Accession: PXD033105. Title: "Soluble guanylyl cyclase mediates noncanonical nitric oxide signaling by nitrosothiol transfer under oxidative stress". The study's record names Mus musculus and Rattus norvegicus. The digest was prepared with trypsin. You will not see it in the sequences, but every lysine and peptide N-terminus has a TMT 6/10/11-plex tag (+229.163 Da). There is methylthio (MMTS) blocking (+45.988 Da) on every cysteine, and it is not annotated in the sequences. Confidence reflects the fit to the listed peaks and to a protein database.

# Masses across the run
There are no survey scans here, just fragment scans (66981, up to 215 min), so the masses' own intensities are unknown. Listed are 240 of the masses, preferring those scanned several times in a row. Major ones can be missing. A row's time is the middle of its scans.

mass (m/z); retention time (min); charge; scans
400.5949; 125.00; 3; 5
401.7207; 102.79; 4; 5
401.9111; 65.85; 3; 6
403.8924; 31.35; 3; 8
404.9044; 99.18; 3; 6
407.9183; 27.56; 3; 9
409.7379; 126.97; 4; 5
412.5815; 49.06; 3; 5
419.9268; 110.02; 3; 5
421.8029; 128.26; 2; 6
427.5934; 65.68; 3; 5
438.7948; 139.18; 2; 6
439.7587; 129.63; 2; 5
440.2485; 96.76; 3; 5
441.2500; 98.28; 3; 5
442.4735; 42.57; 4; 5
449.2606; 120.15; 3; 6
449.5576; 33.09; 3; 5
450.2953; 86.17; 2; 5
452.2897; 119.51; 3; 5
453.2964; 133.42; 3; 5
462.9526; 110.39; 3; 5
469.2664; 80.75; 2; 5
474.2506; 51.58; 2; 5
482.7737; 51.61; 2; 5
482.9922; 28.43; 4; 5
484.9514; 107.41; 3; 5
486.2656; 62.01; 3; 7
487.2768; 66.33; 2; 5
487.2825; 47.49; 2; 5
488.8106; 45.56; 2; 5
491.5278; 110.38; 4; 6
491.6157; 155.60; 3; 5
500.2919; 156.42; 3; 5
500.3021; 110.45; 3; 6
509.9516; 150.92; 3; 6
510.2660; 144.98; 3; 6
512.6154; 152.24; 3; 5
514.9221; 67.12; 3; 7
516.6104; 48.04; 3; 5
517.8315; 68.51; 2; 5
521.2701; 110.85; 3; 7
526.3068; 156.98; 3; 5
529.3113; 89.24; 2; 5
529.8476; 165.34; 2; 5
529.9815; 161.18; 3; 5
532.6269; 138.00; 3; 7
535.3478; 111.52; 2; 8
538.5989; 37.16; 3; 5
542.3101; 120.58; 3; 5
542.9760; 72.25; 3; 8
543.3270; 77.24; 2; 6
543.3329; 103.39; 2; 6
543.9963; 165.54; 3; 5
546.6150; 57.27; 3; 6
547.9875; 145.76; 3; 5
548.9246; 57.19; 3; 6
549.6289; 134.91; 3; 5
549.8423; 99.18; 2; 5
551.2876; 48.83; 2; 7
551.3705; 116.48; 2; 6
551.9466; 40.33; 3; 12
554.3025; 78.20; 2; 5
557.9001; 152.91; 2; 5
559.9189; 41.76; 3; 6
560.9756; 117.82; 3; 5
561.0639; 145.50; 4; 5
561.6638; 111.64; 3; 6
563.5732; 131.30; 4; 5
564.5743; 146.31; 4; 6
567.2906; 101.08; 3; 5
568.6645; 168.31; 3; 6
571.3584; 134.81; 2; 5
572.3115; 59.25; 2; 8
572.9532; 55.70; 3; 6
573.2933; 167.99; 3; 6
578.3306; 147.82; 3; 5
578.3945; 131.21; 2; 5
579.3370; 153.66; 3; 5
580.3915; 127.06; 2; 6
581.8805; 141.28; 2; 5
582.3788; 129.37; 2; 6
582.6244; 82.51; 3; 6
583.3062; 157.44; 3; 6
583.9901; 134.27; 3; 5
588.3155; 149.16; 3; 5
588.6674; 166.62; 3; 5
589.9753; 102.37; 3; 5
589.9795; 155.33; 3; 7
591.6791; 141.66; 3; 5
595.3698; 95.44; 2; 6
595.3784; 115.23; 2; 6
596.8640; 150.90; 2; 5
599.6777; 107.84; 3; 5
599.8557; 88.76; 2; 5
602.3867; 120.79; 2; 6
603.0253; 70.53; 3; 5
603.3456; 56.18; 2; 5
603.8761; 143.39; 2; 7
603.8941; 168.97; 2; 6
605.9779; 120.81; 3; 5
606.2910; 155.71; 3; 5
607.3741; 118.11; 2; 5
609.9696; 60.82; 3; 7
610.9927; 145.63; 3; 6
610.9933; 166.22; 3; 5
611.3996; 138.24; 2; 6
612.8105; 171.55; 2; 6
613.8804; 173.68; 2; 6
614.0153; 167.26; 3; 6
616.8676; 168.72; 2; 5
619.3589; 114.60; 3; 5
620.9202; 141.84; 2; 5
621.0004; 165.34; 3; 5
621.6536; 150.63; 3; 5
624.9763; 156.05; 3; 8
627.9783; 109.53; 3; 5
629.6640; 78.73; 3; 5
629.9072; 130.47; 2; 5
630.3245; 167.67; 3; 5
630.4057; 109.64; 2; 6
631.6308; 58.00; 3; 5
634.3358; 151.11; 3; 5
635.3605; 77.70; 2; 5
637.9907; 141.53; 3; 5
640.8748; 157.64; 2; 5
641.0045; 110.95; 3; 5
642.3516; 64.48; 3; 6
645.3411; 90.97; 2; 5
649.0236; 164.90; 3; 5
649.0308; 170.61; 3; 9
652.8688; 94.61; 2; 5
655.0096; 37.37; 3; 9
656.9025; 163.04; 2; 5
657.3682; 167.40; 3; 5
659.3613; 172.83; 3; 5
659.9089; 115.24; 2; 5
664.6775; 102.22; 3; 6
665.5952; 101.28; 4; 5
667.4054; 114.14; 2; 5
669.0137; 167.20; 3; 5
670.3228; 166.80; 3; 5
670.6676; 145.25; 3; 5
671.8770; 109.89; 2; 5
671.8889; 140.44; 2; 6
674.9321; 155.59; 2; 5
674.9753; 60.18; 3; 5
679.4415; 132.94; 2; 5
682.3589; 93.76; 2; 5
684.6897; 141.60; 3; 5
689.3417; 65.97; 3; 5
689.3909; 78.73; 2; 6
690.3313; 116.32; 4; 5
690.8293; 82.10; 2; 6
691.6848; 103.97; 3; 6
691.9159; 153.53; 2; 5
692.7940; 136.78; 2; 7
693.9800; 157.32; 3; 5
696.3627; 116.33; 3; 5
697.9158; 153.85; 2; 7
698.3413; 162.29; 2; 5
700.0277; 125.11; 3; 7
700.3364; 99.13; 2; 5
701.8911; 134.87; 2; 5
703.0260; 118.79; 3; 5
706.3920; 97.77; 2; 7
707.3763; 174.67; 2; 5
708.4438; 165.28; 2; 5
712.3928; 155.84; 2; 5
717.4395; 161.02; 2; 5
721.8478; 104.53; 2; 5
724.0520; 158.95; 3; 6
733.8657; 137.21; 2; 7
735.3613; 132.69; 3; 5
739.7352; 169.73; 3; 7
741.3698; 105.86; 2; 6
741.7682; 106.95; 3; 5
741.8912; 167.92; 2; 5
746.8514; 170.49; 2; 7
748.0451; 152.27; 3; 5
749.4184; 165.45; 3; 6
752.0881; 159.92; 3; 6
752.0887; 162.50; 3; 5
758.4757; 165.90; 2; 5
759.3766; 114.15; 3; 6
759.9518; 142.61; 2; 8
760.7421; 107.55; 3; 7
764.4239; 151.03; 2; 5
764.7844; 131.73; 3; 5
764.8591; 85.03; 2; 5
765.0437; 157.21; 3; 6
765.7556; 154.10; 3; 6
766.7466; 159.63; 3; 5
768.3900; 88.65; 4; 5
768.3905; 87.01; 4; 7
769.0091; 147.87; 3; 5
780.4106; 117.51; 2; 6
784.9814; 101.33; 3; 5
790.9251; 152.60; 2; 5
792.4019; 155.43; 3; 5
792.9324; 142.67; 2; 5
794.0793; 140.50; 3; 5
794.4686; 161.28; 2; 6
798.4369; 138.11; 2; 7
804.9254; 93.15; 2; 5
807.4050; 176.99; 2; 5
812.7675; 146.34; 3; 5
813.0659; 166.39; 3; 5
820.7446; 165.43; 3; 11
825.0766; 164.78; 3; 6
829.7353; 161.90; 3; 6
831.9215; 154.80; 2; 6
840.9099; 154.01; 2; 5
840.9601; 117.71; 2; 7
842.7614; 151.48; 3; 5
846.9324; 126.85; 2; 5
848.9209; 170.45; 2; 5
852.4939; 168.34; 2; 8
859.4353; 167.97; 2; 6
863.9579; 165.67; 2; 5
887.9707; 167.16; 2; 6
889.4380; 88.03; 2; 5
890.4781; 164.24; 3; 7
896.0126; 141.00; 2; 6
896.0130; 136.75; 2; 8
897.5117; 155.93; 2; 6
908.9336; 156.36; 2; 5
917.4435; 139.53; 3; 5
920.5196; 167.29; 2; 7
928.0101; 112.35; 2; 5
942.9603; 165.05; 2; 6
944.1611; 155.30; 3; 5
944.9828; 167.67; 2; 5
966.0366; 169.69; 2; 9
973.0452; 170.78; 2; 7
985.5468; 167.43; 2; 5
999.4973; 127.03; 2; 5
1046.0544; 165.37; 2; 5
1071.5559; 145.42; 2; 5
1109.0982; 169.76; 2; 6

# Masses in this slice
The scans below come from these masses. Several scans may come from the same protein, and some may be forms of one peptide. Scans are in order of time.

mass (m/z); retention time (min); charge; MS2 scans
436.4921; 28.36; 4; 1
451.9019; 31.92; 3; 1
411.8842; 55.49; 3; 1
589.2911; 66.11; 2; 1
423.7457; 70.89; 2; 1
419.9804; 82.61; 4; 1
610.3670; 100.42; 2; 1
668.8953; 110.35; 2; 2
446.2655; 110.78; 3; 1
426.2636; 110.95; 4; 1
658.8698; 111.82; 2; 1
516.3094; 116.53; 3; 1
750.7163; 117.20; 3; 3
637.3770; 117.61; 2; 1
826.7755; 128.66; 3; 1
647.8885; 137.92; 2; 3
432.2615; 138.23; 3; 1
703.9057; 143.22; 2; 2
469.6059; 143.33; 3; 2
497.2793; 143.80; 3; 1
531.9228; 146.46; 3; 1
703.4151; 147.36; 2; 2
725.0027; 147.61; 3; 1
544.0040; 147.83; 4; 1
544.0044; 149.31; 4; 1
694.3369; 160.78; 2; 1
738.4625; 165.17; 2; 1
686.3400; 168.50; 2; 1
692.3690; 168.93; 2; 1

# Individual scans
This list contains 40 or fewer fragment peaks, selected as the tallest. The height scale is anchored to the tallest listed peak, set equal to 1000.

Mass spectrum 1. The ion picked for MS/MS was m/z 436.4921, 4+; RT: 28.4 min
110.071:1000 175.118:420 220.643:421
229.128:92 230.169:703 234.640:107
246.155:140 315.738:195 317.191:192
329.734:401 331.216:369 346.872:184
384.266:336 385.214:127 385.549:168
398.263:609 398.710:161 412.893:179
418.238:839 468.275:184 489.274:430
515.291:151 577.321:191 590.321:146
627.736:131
Explained peaks:
175.118,y1 +R
246.155,y2 +A
317.191,y3 +A
418.238,y4 +T
489.274,y5 +A
590.321,y6 +T
329.734,b2²⁺ +AK
398.263,b3²⁺ +H
346.872,b5³⁺ +QD
577.321,b6²⁺ +D
385.214,b6³⁺
229.128,y2-NH3
110.071,imm. H
230.169,intact tag
385.549,b6³⁺ 13C
Possible sequences:
- AKHQDDTATAAR 99%

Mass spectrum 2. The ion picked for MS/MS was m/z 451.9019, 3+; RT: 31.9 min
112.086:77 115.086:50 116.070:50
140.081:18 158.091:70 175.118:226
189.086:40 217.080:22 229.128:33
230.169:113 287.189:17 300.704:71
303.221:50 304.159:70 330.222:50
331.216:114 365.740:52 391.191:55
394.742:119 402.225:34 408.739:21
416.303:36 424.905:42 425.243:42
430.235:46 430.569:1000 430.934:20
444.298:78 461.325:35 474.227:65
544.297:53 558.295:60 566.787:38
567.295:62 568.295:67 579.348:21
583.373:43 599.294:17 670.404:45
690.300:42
Explained peaks:
175.118,y1 +R
304.159,y2 +E
391.191,y3 +S
331.216,b1 +T
444.298,b2 +L
300.704,b3²⁺ +R
408.739,b5²⁺ +SE
158.091,y1-NH3
474.227,y4-CH4SO
690.300,y6-CH4SO
583.373,b3-NH3
670.404,b4-NH3
303.221,a1
416.303,a2
430.569,parent-CH4SO³⁺
112.086,imm. R-NH3
230.169,intact tag
Possible sequences:
- TLRSEM(ox)SER 95%

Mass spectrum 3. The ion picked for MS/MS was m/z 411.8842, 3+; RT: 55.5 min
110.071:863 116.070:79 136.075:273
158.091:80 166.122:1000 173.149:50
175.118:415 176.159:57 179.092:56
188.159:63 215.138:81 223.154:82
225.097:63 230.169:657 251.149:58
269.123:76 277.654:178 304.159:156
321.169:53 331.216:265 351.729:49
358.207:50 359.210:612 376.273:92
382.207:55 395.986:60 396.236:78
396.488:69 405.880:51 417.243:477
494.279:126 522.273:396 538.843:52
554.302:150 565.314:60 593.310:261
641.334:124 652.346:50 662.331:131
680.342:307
Explained peaks:
175.118,y1 +R
304.159,y2 +E
417.243,y3 +L
554.302,y4 +H
277.654,y4²⁺
641.334,y5 +S
321.169,y5²⁺
359.210,b1 +E
522.273,b2 +Y
593.310,b3 +A
680.342,b4 +S
158.091,y1-NH3
662.331,b4-H2O
331.216,a1
494.279,a2
565.314,a3
652.346,a4
405.880,parent-H2O³⁺
223.154,int HL-CO
225.097,int SH
251.149,int HL
110.071,imm. H
136.075,imm. Y
230.169,intact tag
Possible sequences:
- EYASHLER 99%

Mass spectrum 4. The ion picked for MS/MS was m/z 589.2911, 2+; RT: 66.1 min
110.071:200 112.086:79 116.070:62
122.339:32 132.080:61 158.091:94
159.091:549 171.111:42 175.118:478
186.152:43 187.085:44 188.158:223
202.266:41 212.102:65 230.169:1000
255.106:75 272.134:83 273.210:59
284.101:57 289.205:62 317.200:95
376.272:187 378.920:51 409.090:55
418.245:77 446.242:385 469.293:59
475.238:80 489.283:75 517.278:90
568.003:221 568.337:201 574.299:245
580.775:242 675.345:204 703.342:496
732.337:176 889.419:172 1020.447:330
Explained peaks:
175.118,y1 +R
475.238,y3 +WN
732.337,y6 +AGE
317.200,b1 +S
446.242,b2 +E
517.278,b3 +A
574.299,b4 +G
703.342,b5 +E
889.419,b6 +W
158.091,y1-NH3
272.134,y2-NH3
289.205,a1
418.245,a2
489.283,a3
675.345,a5
580.775,parent-NH3²⁺
112.086,imm. R-NH3
159.091,imm. W
230.169,intact tag
Possible sequences:
- SEAGEWNR 99%

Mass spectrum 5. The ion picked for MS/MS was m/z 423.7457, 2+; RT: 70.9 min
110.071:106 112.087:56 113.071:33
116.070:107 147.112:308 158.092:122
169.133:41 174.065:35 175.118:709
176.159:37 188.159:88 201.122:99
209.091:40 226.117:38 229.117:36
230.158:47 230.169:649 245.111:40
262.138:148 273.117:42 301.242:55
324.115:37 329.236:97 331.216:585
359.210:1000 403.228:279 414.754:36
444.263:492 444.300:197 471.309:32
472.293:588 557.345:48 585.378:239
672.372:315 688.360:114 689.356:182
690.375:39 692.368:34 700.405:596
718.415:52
Explained peaks: none
Possible sequences: none found

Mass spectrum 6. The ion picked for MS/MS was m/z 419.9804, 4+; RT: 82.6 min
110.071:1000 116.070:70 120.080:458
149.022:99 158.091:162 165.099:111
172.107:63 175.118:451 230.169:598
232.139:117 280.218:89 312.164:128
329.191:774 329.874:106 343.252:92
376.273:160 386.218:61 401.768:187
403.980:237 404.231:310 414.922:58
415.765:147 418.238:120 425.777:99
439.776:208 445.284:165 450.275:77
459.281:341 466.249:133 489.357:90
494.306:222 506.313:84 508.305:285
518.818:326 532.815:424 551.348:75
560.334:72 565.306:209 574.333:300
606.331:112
Explained peaks:
175.118,y1 +R
232.139,y2 +G
329.191,y3 +P
165.099,y3²⁺
466.249,y4 +H
415.765,b3²⁺ +KGW
459.281,b4²⁺ +S
532.815,b5²⁺ +F
606.331,b6²⁺ +M(ox)
158.091,y1-NH3
312.164,y3-NH3
450.275,b4-H2O²⁺
403.980,parent-CH4SO⁴⁺
110.071,imm. H
120.080,imm. F
230.169,intact tag
404.231,parent-CH4SO⁴⁺ 13C
Possible sequences:
- KGWSFM(ox)HPGR 99%

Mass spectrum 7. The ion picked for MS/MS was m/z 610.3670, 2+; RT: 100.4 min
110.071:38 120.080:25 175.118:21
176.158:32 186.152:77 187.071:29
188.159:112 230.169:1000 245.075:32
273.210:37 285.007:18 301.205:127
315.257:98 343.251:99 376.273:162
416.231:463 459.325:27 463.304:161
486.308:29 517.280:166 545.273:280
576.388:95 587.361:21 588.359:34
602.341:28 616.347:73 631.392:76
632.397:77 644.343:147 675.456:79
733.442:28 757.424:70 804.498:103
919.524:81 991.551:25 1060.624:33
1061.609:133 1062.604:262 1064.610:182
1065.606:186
Explained peaks:
376.273,y1 +K
463.304,y2 +S
576.388,y3 +I
675.456,y4 +V
804.498,y5 +E
416.231,b2 +EG
545.273,b3 +E
644.343,b4 +V
757.424,b5 +I
517.280,a3
616.347,a4
230.169,intact tag
Possible sequences:
- EGEVISK 99%

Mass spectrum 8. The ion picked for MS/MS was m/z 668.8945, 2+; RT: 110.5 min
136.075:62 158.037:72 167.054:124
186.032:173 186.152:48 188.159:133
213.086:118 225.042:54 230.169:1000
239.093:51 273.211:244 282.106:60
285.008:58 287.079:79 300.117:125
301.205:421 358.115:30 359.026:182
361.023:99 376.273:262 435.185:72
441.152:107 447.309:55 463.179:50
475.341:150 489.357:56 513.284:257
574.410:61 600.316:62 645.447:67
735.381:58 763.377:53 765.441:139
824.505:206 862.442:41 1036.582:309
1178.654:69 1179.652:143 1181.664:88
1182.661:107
Explained peaks:
376.273,y1 +K
475.341,y2 +V
574.410,y3 +V
824.505,y5 +SY
1036.582,y7 +PD
301.205,b1 +A
513.284,b3 +PD
600.316,b4 +S
763.377,b5 +Y
862.442,b6 +V
273.211,a1
735.381,a5
282.106,int PDS-H2O
300.117,int PDS
463.179,int PDSY
136.075,imm. Y
230.169,intact tag
Possible sequences:
- APDSYVVK 99%

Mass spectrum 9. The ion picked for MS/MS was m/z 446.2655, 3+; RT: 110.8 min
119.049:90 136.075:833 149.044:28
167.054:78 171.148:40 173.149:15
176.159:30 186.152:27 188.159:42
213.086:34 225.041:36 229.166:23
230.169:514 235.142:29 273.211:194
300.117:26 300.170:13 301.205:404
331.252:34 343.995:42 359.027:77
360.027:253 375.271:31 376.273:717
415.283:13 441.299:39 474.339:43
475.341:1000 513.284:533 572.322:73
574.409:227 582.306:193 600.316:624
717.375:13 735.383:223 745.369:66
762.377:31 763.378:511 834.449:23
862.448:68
Same neutral mass as scan 8, in a different charge state and at about the same time. The peaks in common include scan 8's b1, b3, b4, b5, b6, y1, y2 and y3.
Explained peaks:
376.273,y1 +K
475.341,y2 +V
574.409,y3 +V
301.205,b1 +A
513.284,b3 +PD
600.316,b4 +S
763.378,b5 +Y
862.448,b6 +V
582.306,b4-H2O
745.369,b5-H2O
273.211,a1
572.322,a4
735.383,a5
834.449,a6
213.086,int PD
300.117,int PDS
136.075,imm. Y
230.169,intact tag
Possible sequences:
- APDSYVVK 99%

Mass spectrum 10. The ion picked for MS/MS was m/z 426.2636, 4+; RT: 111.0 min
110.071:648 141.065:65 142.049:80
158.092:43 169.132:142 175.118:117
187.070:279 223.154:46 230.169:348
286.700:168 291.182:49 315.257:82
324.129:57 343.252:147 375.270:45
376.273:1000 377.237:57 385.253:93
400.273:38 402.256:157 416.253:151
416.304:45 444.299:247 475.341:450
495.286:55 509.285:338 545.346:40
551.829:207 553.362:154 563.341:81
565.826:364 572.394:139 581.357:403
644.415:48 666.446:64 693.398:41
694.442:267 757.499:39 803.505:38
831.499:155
Explained peaks:
376.273,y1 +K
475.341,y2 +V
572.394,y3 +P
286.700,y3²⁺
343.252,b1 +L
444.299,b2 +T
581.357,b3 +H
291.182,b3²⁺
694.442,b4 +L
831.499,b5 +H
416.253,b5²⁺
509.285,b7²⁺ +EG
565.826,b8²⁺ +L
315.257,a1
416.304,a2
553.362,a3
666.446,a4
803.505,a5
187.070,int EG
324.129,int HEG
110.071,imm. H
230.169,intact tag
Possible sequences:
- LTHLHEGLPVK 99%
Further peaks fit a co-eluting peptide: TLTVLHPLR [z=3] - y1 175.118, y3 385.253, b3 545.346, b4 644.415, b5 757.499

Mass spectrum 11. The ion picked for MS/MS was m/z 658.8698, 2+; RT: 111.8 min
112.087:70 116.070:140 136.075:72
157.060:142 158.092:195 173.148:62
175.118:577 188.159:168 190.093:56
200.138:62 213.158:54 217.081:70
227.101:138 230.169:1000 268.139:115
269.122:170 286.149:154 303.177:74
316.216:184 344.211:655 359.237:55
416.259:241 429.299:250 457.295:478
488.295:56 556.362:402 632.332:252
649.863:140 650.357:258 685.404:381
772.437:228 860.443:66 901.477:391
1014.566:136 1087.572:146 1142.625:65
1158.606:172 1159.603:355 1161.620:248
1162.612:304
Explained peaks:
175.118,y1 +R
303.177,y2 +Q
416.259,y3 +L
632.332,y5 +SE
860.443,y7 +VE
344.211,b1 +N
457.295,b2 +L
556.362,b3 +V
685.404,b4 +E
772.437,b5 +S
901.477,b6 +E
1014.566,b7 +L
1142.625,b8 +Q
158.092,y1-NH3
286.149,y2-NH3
316.216,a1
429.299,a2
649.863,parent-H2O²⁺
650.357,parent-NH3²⁺
213.158,int LV
217.081,int ES
112.087,imm. R-NH3
230.169,intact tag
Possible sequences:
- NLVESELQR 99%

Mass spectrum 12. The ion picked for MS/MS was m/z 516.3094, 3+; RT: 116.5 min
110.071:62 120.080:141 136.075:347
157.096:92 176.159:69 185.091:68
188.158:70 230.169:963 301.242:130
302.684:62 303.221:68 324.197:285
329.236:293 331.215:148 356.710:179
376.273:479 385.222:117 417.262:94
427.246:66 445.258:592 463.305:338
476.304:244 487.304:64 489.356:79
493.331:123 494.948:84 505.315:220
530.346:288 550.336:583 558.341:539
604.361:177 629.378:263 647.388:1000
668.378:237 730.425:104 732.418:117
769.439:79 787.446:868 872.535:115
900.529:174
Explained peaks:
376.273,y1 +K
463.305,y2 +S
550.336,y3 +S
647.388,y4 +P
324.197,y4²⁺
331.215,b1 +T
445.258,b2 +N
558.341,b3 +L
629.378,b4 +A
730.425,b5 +T
787.446,b6 +G
900.529,b7 +L
427.246,b2-H2O
769.439,b6-H2O
303.221,a1
417.262,a2
530.346,a3
872.535,a7
157.096,int PS-CO
185.091,int PS
230.169,intact tag
Possible sequences:
- TNLATGLPSSK 50%
- TNLATGIPSSK 50%

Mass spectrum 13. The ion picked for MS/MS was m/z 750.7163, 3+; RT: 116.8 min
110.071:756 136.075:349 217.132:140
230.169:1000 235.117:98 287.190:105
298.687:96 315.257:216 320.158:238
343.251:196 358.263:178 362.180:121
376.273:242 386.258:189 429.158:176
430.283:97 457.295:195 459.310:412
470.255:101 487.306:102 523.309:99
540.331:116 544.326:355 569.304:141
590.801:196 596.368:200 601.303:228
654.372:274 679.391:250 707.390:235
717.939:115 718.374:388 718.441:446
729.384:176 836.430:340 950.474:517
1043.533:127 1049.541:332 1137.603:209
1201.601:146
Explained peaks:
376.273,y1 +K
523.309,y2 +M(ox)
1201.601,y8
601.303,y8²⁺
343.251,b1 +I
430.283,b2 +S
487.306,b3 +G
544.326,b4 +G
707.390,b5 +Y
836.430,b6 +E
950.474,b7 +N
1049.541,b8 +V
358.263,y1-H2O
596.368,y3-CH4SO
1137.603,y8-CH4SO
569.304,y8-CH4SO²⁺
315.257,a1
459.310,a3
679.391,a5
729.384,parent-CH4SO³⁺
429.158,int PTDD
110.071,imm. H
136.075,imm. Y
230.169,intact tag
Possible sequences:
- ISGGYENVPTDDIHM(ox)K 99%

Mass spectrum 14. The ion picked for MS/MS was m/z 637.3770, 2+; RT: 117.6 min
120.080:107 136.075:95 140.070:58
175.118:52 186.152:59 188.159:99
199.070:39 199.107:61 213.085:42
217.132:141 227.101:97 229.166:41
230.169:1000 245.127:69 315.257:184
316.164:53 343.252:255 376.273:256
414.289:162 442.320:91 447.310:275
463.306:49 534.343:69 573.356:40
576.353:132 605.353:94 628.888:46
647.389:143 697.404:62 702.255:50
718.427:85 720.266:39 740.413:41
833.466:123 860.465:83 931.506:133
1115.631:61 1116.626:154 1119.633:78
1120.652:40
Explained peaks:
376.273,y1 +K
463.306,y2 +S
534.343,y3 +A
697.404,y4 +Y
860.465,y5 +Y
931.506,y6 +A
343.252,b1 +I
414.289,b2 +A
740.413,b4 +YY
315.257,a1
136.075,imm. Y
230.169,intact tag
Possible sequences:
- IAYYASK 99%

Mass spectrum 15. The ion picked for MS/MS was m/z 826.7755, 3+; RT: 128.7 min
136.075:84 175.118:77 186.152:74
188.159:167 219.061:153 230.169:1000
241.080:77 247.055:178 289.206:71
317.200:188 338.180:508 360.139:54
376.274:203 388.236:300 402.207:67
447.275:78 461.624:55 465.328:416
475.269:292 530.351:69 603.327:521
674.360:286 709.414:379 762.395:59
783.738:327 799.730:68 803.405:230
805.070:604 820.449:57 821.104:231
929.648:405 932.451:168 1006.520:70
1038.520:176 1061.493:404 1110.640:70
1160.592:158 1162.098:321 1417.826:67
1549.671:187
Explained peaks:
376.274,y1 +K
929.648,y4 +PVK
465.328,y4²⁺
1417.826,y8
709.414,y8²⁺
317.200,b1 +S
388.236,b2 +A
475.269,b3 +S
603.327,b4 +Q
674.360,b5 +A
803.405,b6 +E
932.451,b7 +E
1061.493,b8 +E
1549.671,b12
289.206,a1
447.275,a3
821.104,parent-NH3³⁺
219.061,int PC-CO
247.055,int PC
360.139,int PCL
230.169,intact tag
Possible sequences:
- SASQAEEEPCLEPVKK 99%

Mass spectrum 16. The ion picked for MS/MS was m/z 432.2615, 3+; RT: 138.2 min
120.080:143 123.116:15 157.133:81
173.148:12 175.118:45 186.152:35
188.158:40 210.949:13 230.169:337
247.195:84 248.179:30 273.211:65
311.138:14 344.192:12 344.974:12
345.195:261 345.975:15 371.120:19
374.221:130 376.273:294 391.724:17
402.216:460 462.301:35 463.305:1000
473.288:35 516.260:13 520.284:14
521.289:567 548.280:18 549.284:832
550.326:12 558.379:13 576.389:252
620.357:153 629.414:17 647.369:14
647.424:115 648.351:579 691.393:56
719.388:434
Explained peaks:
376.273,y1 +K
463.305,y2 +S
576.389,y3 +L
647.424,y4 +A
345.195,b1 +D
402.216,b2 +G
549.284,b3 +F
648.351,b4 +V
719.388,b5 +A
558.379,y3-H2O
629.414,y4-H2O
374.221,a2
521.289,a3
620.357,a4
691.393,a5
120.080,imm. F
230.169,intact tag
Possible sequences:
- DGFVALSK 99%

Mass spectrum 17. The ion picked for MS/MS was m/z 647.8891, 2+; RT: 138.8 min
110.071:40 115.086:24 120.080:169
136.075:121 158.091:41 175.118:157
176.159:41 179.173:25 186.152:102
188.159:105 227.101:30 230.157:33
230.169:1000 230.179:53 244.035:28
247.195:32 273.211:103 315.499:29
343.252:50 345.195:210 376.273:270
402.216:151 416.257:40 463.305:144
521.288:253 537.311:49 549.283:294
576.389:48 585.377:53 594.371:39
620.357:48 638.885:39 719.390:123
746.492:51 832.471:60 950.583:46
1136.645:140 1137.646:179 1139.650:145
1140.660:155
Same neutral mass as scan 16, at another charge. The peaks in common include scan 16's b1, b2, b3, b5, y1, y2 and y3.
Explained peaks:
376.273,y1 +K
463.305,y2 +S
576.389,y3 +L
746.492,y5 +VA
950.583,y7 +GF
345.195,b1 +D
402.216,b2 +G
549.283,b3 +F
719.390,b5 +VA
832.471,b6 +L
521.288,a3
638.885,parent-H2O²⁺
120.080,imm. F
230.169,intact tag
Possible sequences:
- DGFVALSK 99%

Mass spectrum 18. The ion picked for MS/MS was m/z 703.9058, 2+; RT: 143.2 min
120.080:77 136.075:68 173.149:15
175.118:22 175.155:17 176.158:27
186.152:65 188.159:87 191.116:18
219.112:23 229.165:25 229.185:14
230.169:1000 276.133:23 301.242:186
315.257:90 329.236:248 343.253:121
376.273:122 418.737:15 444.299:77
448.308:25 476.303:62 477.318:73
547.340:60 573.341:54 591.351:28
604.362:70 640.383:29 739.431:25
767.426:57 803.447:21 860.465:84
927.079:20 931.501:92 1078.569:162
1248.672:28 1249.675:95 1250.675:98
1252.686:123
Explained peaks:
376.273,y1 +K
477.318,y2 +T
640.383,y3 +Y
803.447,y4 +Y
860.465,y5 +G
931.501,y6 +A
1078.569,y7 +F
329.236,b1 +V
476.303,b2 +F
547.340,b3 +A
604.362,b4 +G
767.426,b5 +Y
301.242,a1
448.308,a2
739.431,a5
191.116,int FA-CO
219.112,int FA
276.133,int FAG
120.080,imm. F
136.075,imm. Y
230.169,intact tag
Possible sequences:
- VFAGYYTK 99%

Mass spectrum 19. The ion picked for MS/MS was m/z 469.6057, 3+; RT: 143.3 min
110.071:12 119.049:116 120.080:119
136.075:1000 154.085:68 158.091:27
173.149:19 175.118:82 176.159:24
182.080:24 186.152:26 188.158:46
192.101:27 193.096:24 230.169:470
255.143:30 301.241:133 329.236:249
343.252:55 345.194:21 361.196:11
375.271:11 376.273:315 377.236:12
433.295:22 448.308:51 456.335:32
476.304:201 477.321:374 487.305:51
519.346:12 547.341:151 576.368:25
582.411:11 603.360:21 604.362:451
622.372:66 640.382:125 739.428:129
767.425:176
Same neutral mass as scan 18, in a different charge state and at about the same time. Shared peaks include scan 18's b1, b2, b3, b4, b5, y1, y2 and y3.
Explained peaks:
376.273,y1 +K
477.321,y2 +T
640.382,y3 +Y
329.236,b1 +V
476.304,b2 +F
547.341,b3 +A
604.362,b4 +G
767.425,b5 +Y
622.372,y3-H2O
301.241,a1
448.308,a2
519.346,a3
576.368,a4
739.428,a5
120.080,imm. F
136.075,imm. Y
230.169,intact tag
Possible sequences:
- VFAGYYTK 99%

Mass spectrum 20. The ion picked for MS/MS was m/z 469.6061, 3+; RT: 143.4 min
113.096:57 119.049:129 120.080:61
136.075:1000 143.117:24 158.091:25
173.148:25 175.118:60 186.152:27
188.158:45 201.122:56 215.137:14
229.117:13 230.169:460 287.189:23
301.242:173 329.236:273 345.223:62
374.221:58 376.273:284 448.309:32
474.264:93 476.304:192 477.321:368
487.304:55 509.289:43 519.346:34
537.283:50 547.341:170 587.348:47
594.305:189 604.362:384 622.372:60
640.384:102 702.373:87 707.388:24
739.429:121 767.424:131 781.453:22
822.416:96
Same neutral mass as scan 18, at another charge and at about the same time. Recurring here: that scan's b1, b2, b3, b4, b5, y1, y2 and y3.
Explained peaks:
376.273,y1 +K
477.321,y2 +T
640.384,y3 +Y
329.236,b1 +V
476.304,b2 +F
547.341,b3 +A
604.362,b4 +G
767.424,b5 +Y
622.372,y3-H2O
301.242,a1
448.309,a2
519.346,a3
739.429,a5
120.080,imm. F
136.075,imm. Y
230.169,intact tag
Possible sequences:
- VFAGYYTK 99%
Further peaks fit a co-eluting peptide: GSYGLDLEAVR [z=3] - y1 175.118, y3 345.223, b2 374.221, y4 474.264, b3 537.283, y5 587.348, b4 594.305, y6 702.373, b5 707.388, b6 822.416

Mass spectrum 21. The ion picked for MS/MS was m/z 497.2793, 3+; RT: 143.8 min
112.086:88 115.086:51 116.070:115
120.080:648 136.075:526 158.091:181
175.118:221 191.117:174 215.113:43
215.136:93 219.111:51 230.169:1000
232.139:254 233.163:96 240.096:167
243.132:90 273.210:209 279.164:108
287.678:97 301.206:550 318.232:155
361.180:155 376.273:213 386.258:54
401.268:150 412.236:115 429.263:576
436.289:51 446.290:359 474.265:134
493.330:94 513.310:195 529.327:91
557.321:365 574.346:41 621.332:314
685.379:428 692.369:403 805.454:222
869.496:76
Explained peaks:
175.118,y1 +R
232.139,y2 +G
361.180,y3 +E
474.265,y4 +L
621.332,y5 +F
692.369,y6 +A
805.454,y7 +L
301.206,b1 +A
429.263,b2 +Q
557.321,b3 +Q
685.379,b4 +Q
869.496,b6 +LA
158.091,y1-NH3
215.113,y2-NH3
412.236,b2-NH3
273.210,a1
401.268,a2
529.327,a3
191.117,int AF-CO
215.136,int LE-CO
219.111,int AF
243.132,int LE
112.086,imm. R-NH3
120.080,imm. F
230.169,intact tag
Possible sequences:
- AQQQLAFLEGR 99%

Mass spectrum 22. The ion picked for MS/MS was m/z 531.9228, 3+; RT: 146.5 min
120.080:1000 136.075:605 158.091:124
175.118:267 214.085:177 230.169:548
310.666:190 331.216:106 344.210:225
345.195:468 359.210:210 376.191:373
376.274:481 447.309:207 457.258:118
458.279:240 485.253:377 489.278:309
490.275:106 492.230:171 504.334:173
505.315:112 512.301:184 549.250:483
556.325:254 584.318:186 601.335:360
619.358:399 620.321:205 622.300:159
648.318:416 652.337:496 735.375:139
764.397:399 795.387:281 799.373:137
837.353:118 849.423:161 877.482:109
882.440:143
Explained peaks:
175.118,y1 +R
376.191,y3 +SN
489.278,y4 +I
652.337,y5 +Y
799.373,y6 +M(ox)
345.195,b1 +D
492.230,b2 +M(ox)
549.250,b3 +G
648.318,b4 +V
795.387,b5 +F
158.091,y1-NH3
735.375,y6-CH4SO
882.440,y7-CH4SO
485.253,b3-CH4SO
584.318,b4-CH4SO
620.321,a4
120.080,imm. F
136.075,imm. Y
230.169,intact tag
Possible sequences:
- DM(ox)GVFM(ox)YISNR 99%

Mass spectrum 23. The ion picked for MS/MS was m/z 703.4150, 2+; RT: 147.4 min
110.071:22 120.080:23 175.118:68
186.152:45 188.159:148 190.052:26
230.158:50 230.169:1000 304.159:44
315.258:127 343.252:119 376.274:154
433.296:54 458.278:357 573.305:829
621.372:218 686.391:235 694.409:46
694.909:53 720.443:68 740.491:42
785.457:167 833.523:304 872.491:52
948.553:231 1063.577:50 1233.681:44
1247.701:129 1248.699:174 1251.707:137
Explained peaks:
376.274,y1 +K
433.296,y2 +G
621.372,y4 +ST
720.443,y5 +V
833.523,y6 +L
948.553,y7 +D
1063.577,y8 +D
343.252,b1 +L
458.278,b2 +D
573.305,b3 +D
686.391,b4 +L
785.457,b5 +V
872.491,b6 +S
315.258,a1
694.409,parent-H2O²⁺
694.909,parent-NH3²⁺
230.169,intact tag
Possible sequences:
- LDDLVSTGK 99%

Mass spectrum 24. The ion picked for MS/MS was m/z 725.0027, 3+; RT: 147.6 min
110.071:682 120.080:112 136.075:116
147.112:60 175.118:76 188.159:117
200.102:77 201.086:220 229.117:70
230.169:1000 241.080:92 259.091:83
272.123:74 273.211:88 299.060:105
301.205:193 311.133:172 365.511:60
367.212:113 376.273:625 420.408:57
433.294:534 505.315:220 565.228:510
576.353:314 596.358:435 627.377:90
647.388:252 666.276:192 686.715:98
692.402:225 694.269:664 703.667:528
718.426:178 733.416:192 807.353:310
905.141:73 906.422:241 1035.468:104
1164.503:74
Explained peaks:
376.273,y1 +K
433.294,y2 +G
596.358,y3 +Y
733.416,y4 +H
367.212,y4²⁺
301.205,b1 +A
565.228,b3 +CD
694.269,b4 +E
807.353,b5 +L
906.422,b6 +V
1035.468,b7 +E
1164.503,b8 +E
273.211,a1
666.276,a4
703.667,parent-CH4SO³⁺
229.117,int VE
241.080,int EE-H2O
259.091,int EE
110.071,imm. H
136.075,imm. Y
230.169,intact tag
Possible sequences:
- ACDELVEEM(ox)EHYGK 99%

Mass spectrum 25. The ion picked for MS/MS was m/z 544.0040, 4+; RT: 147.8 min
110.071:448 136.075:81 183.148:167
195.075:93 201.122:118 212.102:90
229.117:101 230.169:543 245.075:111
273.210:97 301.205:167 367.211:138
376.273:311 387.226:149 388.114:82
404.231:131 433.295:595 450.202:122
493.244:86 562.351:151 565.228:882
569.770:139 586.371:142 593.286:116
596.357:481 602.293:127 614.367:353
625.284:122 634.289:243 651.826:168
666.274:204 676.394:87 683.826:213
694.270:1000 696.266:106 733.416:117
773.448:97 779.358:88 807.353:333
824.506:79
Same neutral mass as scan 24, in a different charge state and at about the same time. Shared peaks include that scan's b3, b4, b5, y1, y2, y3, y4 and y4²⁺.
Explained peaks:
376.273,y1 +K
433.295,y2 +G
596.357,y3 +Y
733.416,y4 +H
367.211,y4²⁺
569.770,y7²⁺ +EM(ox)E
634.289,y8²⁺ +E
683.826,y9²⁺ +V
301.205,b1 +A
450.202,b2 +C
565.228,b3 +D
694.270,b4 +E
807.353,b5 +L
602.293,y8-CH4SO²⁺
625.284,y8-H2O²⁺
651.826,y9-CH4SO²⁺
273.210,a1
666.274,a4
779.358,a5
201.122,int VE-CO
229.117,int VE
245.075,int DE
110.071,imm. H
136.075,imm. Y
230.169,intact tag
Possible sequences:
- ACDELVEEM(ox)EHYGK 99%

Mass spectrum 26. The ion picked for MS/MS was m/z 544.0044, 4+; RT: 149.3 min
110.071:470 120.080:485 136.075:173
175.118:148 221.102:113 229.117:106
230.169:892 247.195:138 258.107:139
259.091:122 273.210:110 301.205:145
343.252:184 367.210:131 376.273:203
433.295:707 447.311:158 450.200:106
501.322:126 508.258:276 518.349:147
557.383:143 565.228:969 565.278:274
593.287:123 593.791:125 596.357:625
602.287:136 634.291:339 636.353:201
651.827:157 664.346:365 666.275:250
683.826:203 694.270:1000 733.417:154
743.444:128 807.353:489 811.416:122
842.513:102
Same precursor as scan 25. The peaks in common include that scan's b5, y1, y2, y3, y4, y4²⁺, y8²⁺ and y9²⁺.
Explained peaks:
376.273,y1 +K
433.295,y2 +G
596.357,y3 +Y
733.417,y4 +H
367.210,y4²⁺
634.291,y8²⁺
683.826,y9²⁺ +V
301.205,b1 +A
450.200,b2 +C
565.228,b3 +D
694.270,b4 +E
807.353,b5 +L
651.827,y9-CH4SO²⁺
273.210,a1
666.275,a4
229.117,int VE
259.091,int EE
110.071,imm. H
136.075,imm. Y
230.169,intact tag
Possible sequences:
- ACDELVEEM(ox)EHYGK 99%

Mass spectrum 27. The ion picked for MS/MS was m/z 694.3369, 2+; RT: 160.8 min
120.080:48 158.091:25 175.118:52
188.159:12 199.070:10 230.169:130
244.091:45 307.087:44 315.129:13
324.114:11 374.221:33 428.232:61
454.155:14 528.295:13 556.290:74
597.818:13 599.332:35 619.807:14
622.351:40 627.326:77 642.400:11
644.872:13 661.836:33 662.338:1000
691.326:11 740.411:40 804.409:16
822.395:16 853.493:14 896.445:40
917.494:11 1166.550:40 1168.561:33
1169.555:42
Explained peaks:
175.118,y1 +R
324.114,y2 +C
896.445,y7
691.326,b4
804.409,b5 +I
917.494,b6 +I
158.091,y1-NH3
307.087,y2-NH3
454.155,y3-NH3
428.232,b2-CH4SO
556.290,b3-CH4SO
627.326,b4-CH4SO
740.411,b5-CH4SO
853.493,b6-CH4SO
662.338,parent-CH4SO²⁺
120.080,imm. F
230.169,intact tag
Possible sequences:
- M(ox)DQAIIFCR 90%

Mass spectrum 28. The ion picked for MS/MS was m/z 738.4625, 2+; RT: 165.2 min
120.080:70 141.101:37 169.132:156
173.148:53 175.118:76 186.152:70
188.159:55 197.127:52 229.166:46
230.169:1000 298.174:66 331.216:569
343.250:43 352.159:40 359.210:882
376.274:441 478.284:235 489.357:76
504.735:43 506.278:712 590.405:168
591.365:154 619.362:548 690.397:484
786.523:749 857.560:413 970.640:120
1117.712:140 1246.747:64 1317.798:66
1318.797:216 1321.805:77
Explained peaks:
376.274,y1 +K
489.357,y2 +L
590.405,y3 +T
786.523,y5 +PV
857.560,y6 +A
970.640,y7 +I
1117.712,y8 +F
359.210,b1 +E
506.278,b2 +F
619.362,b3 +I
690.397,b4 +A
331.216,a1
478.284,a2
591.365,a3
169.132,int PV-CO
197.127,int PV
298.174,int PVT
120.080,imm. F
230.169,intact tag
Possible sequences:
- EFIAPVTLK 99%

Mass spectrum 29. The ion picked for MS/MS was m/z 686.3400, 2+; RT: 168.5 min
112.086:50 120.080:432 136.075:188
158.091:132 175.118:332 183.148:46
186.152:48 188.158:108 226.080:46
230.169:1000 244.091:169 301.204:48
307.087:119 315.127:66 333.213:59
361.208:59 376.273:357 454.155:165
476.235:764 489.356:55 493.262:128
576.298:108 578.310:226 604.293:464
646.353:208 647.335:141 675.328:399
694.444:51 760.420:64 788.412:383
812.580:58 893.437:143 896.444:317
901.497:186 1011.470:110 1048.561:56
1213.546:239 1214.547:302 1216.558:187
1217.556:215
Against scan 27, this peptide measures about 15.99 Da lighter. Recurring here: that scan's y1 and y7. Shifted by that mass: scan 27's b4 to 675.328, b5 to 788.412, b6 to 901.497.
Explained peaks:
175.118,y1 +R
896.444,y7
1011.470,y8 +D
361.208,b1 +M
476.235,b2 +D
604.293,b3 +Q
675.328,b4 +A
788.412,b5 +I
901.497,b6 +I
1048.561,b7 +F
158.091,y1-NH3
307.087,y2-NH3
454.155,y3-NH3
333.213,a1
576.298,a3
647.335,a4
760.420,a5
244.091,int DQ
315.127,int DQA
112.086,imm. R-NH3
120.080,imm. F
230.169,intact tag
Possible sequences:
- MDQAIIFCR 99%

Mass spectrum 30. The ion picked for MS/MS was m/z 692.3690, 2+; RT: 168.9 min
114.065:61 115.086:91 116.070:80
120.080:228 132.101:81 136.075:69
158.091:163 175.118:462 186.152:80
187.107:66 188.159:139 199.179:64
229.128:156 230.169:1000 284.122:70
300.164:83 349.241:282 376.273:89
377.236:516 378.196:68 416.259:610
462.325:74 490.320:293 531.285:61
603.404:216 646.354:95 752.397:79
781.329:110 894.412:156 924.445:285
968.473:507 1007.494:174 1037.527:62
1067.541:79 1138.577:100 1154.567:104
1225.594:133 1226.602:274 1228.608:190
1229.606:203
Explained peaks:
175.118,y1 +R
416.259,y4 +VAA
531.285,y5 +D
781.329,y7 +CT
894.412,y8 +I
1007.494,y9 +L
377.236,b1 +F
490.320,b2 +L
603.404,b3 +I
752.397,b4 +C
968.473,b6 +TD
1067.541,b7 +V
1138.577,b8 +A
158.091,y1-NH3
229.128,y2-NH3
300.164,y3-NH3
349.241,a1
462.325,a2
120.080,imm. F
230.169,intact tag
Possible sequences:
- FLICTDVAAR 99%

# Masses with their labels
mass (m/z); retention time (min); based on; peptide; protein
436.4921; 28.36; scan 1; AKHQDDTATAAR; Cc2d1a
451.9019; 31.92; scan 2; TLRSEM(ox)SER; Plod2
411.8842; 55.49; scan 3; EYASHLER; Cc2d1a
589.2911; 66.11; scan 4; SEAGEWNR; Cacnb2
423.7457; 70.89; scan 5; unknown; -
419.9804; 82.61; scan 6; KGWSFM(ox)HPGR; Plod2
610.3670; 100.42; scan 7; EGEVISK; Cacnb2
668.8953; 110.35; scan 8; APDSYVVK; Ddx1
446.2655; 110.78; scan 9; APDSYVVK; Ddx1
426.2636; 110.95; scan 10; LTHLHEGLPVK; Plod2
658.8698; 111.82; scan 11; NLVESELQR; Cc2d1a
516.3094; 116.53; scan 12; TNLATGLPSSK (I or L uncertain); Tmem230
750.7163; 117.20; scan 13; ISGGYENVPTDDIHM(ox)K; Plod2
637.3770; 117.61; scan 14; IAYYASK; Tmem230
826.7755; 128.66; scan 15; SASQAEEEPCLEPVKK; Cacnb2
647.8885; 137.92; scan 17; DGFVALSK; Ddx1
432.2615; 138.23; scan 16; DGFVALSK; Ddx1
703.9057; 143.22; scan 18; VFAGYYTK; Plod2
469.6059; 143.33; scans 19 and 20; VFAGYYTK; Plod2
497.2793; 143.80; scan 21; AQQQLAFLEGR; Cc2d1a
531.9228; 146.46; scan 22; DM(ox)GVFM(ox)YISNR; Plod2
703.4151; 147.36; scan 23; LDDLVSTGK; Ddx1
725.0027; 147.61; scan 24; ACDELVEEM(ox)EHYGK; Plod2
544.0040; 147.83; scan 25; ACDELVEEM(ox)EHYGK; Plod2
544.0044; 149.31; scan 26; ACDELVEEM(ox)EHYGK; Plod2
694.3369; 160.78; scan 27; M(ox)DQAIIFCR; Ddx1
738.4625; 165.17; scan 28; EFIAPVTLK; Plod2
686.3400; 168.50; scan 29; MDQAIIFCR; Ddx1
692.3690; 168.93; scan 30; FLICTDVAAR; Ddx1

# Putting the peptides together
- Scans 1, 3, 11 and 21: 4 peptides of Coiled-coil and C2 domain-containing protein 1A (Cc2d1a, Q66HA5, Rattus norvegicus). These scans cover residues 266-277, 481-491, 894-901 and 930-938 of its 941 residues.
- Scans 2, 6, 10, 13, 18, 19, 20, 22, 24, 25, 26 and 28: 8 peptides of Procollagen-lysine,2-oxoglutarate 5-dioxygenase 2 (Plod2, Q811A3, Rattus norvegicus). These scans cover residues 471-479, 499-509, 575-588, 599-614, 628-644 and 704-724 of its 737 residues.
- Scans 4, 7 and 15: 3 peptides of Voltage-dependent L-type calcium channel subunit beta-2 (Cacnb2, Q8VGC3, Rattus norvegicus). These scans cover residues 508-523, 633-639 and 642-649 of its 655 residues.
- Scans 8, 9, 16, 17, 23, 27, 29 and 30: 5 peptides of ATP-dependent RNA helicase DDX1 (Ddx1, Q641Y8, Rattus norvegicus). These scans cover residues 253-268, 350-358, 506-514 and 568-577 of its 740 residues.
- Scans 12 and 14: 2 peptides of Transmembrane protein 230 (Tmem230, Q5BJP5, Rattus norvegicus). These scans cover residues 6-16 and 99-105 of its 120 residues.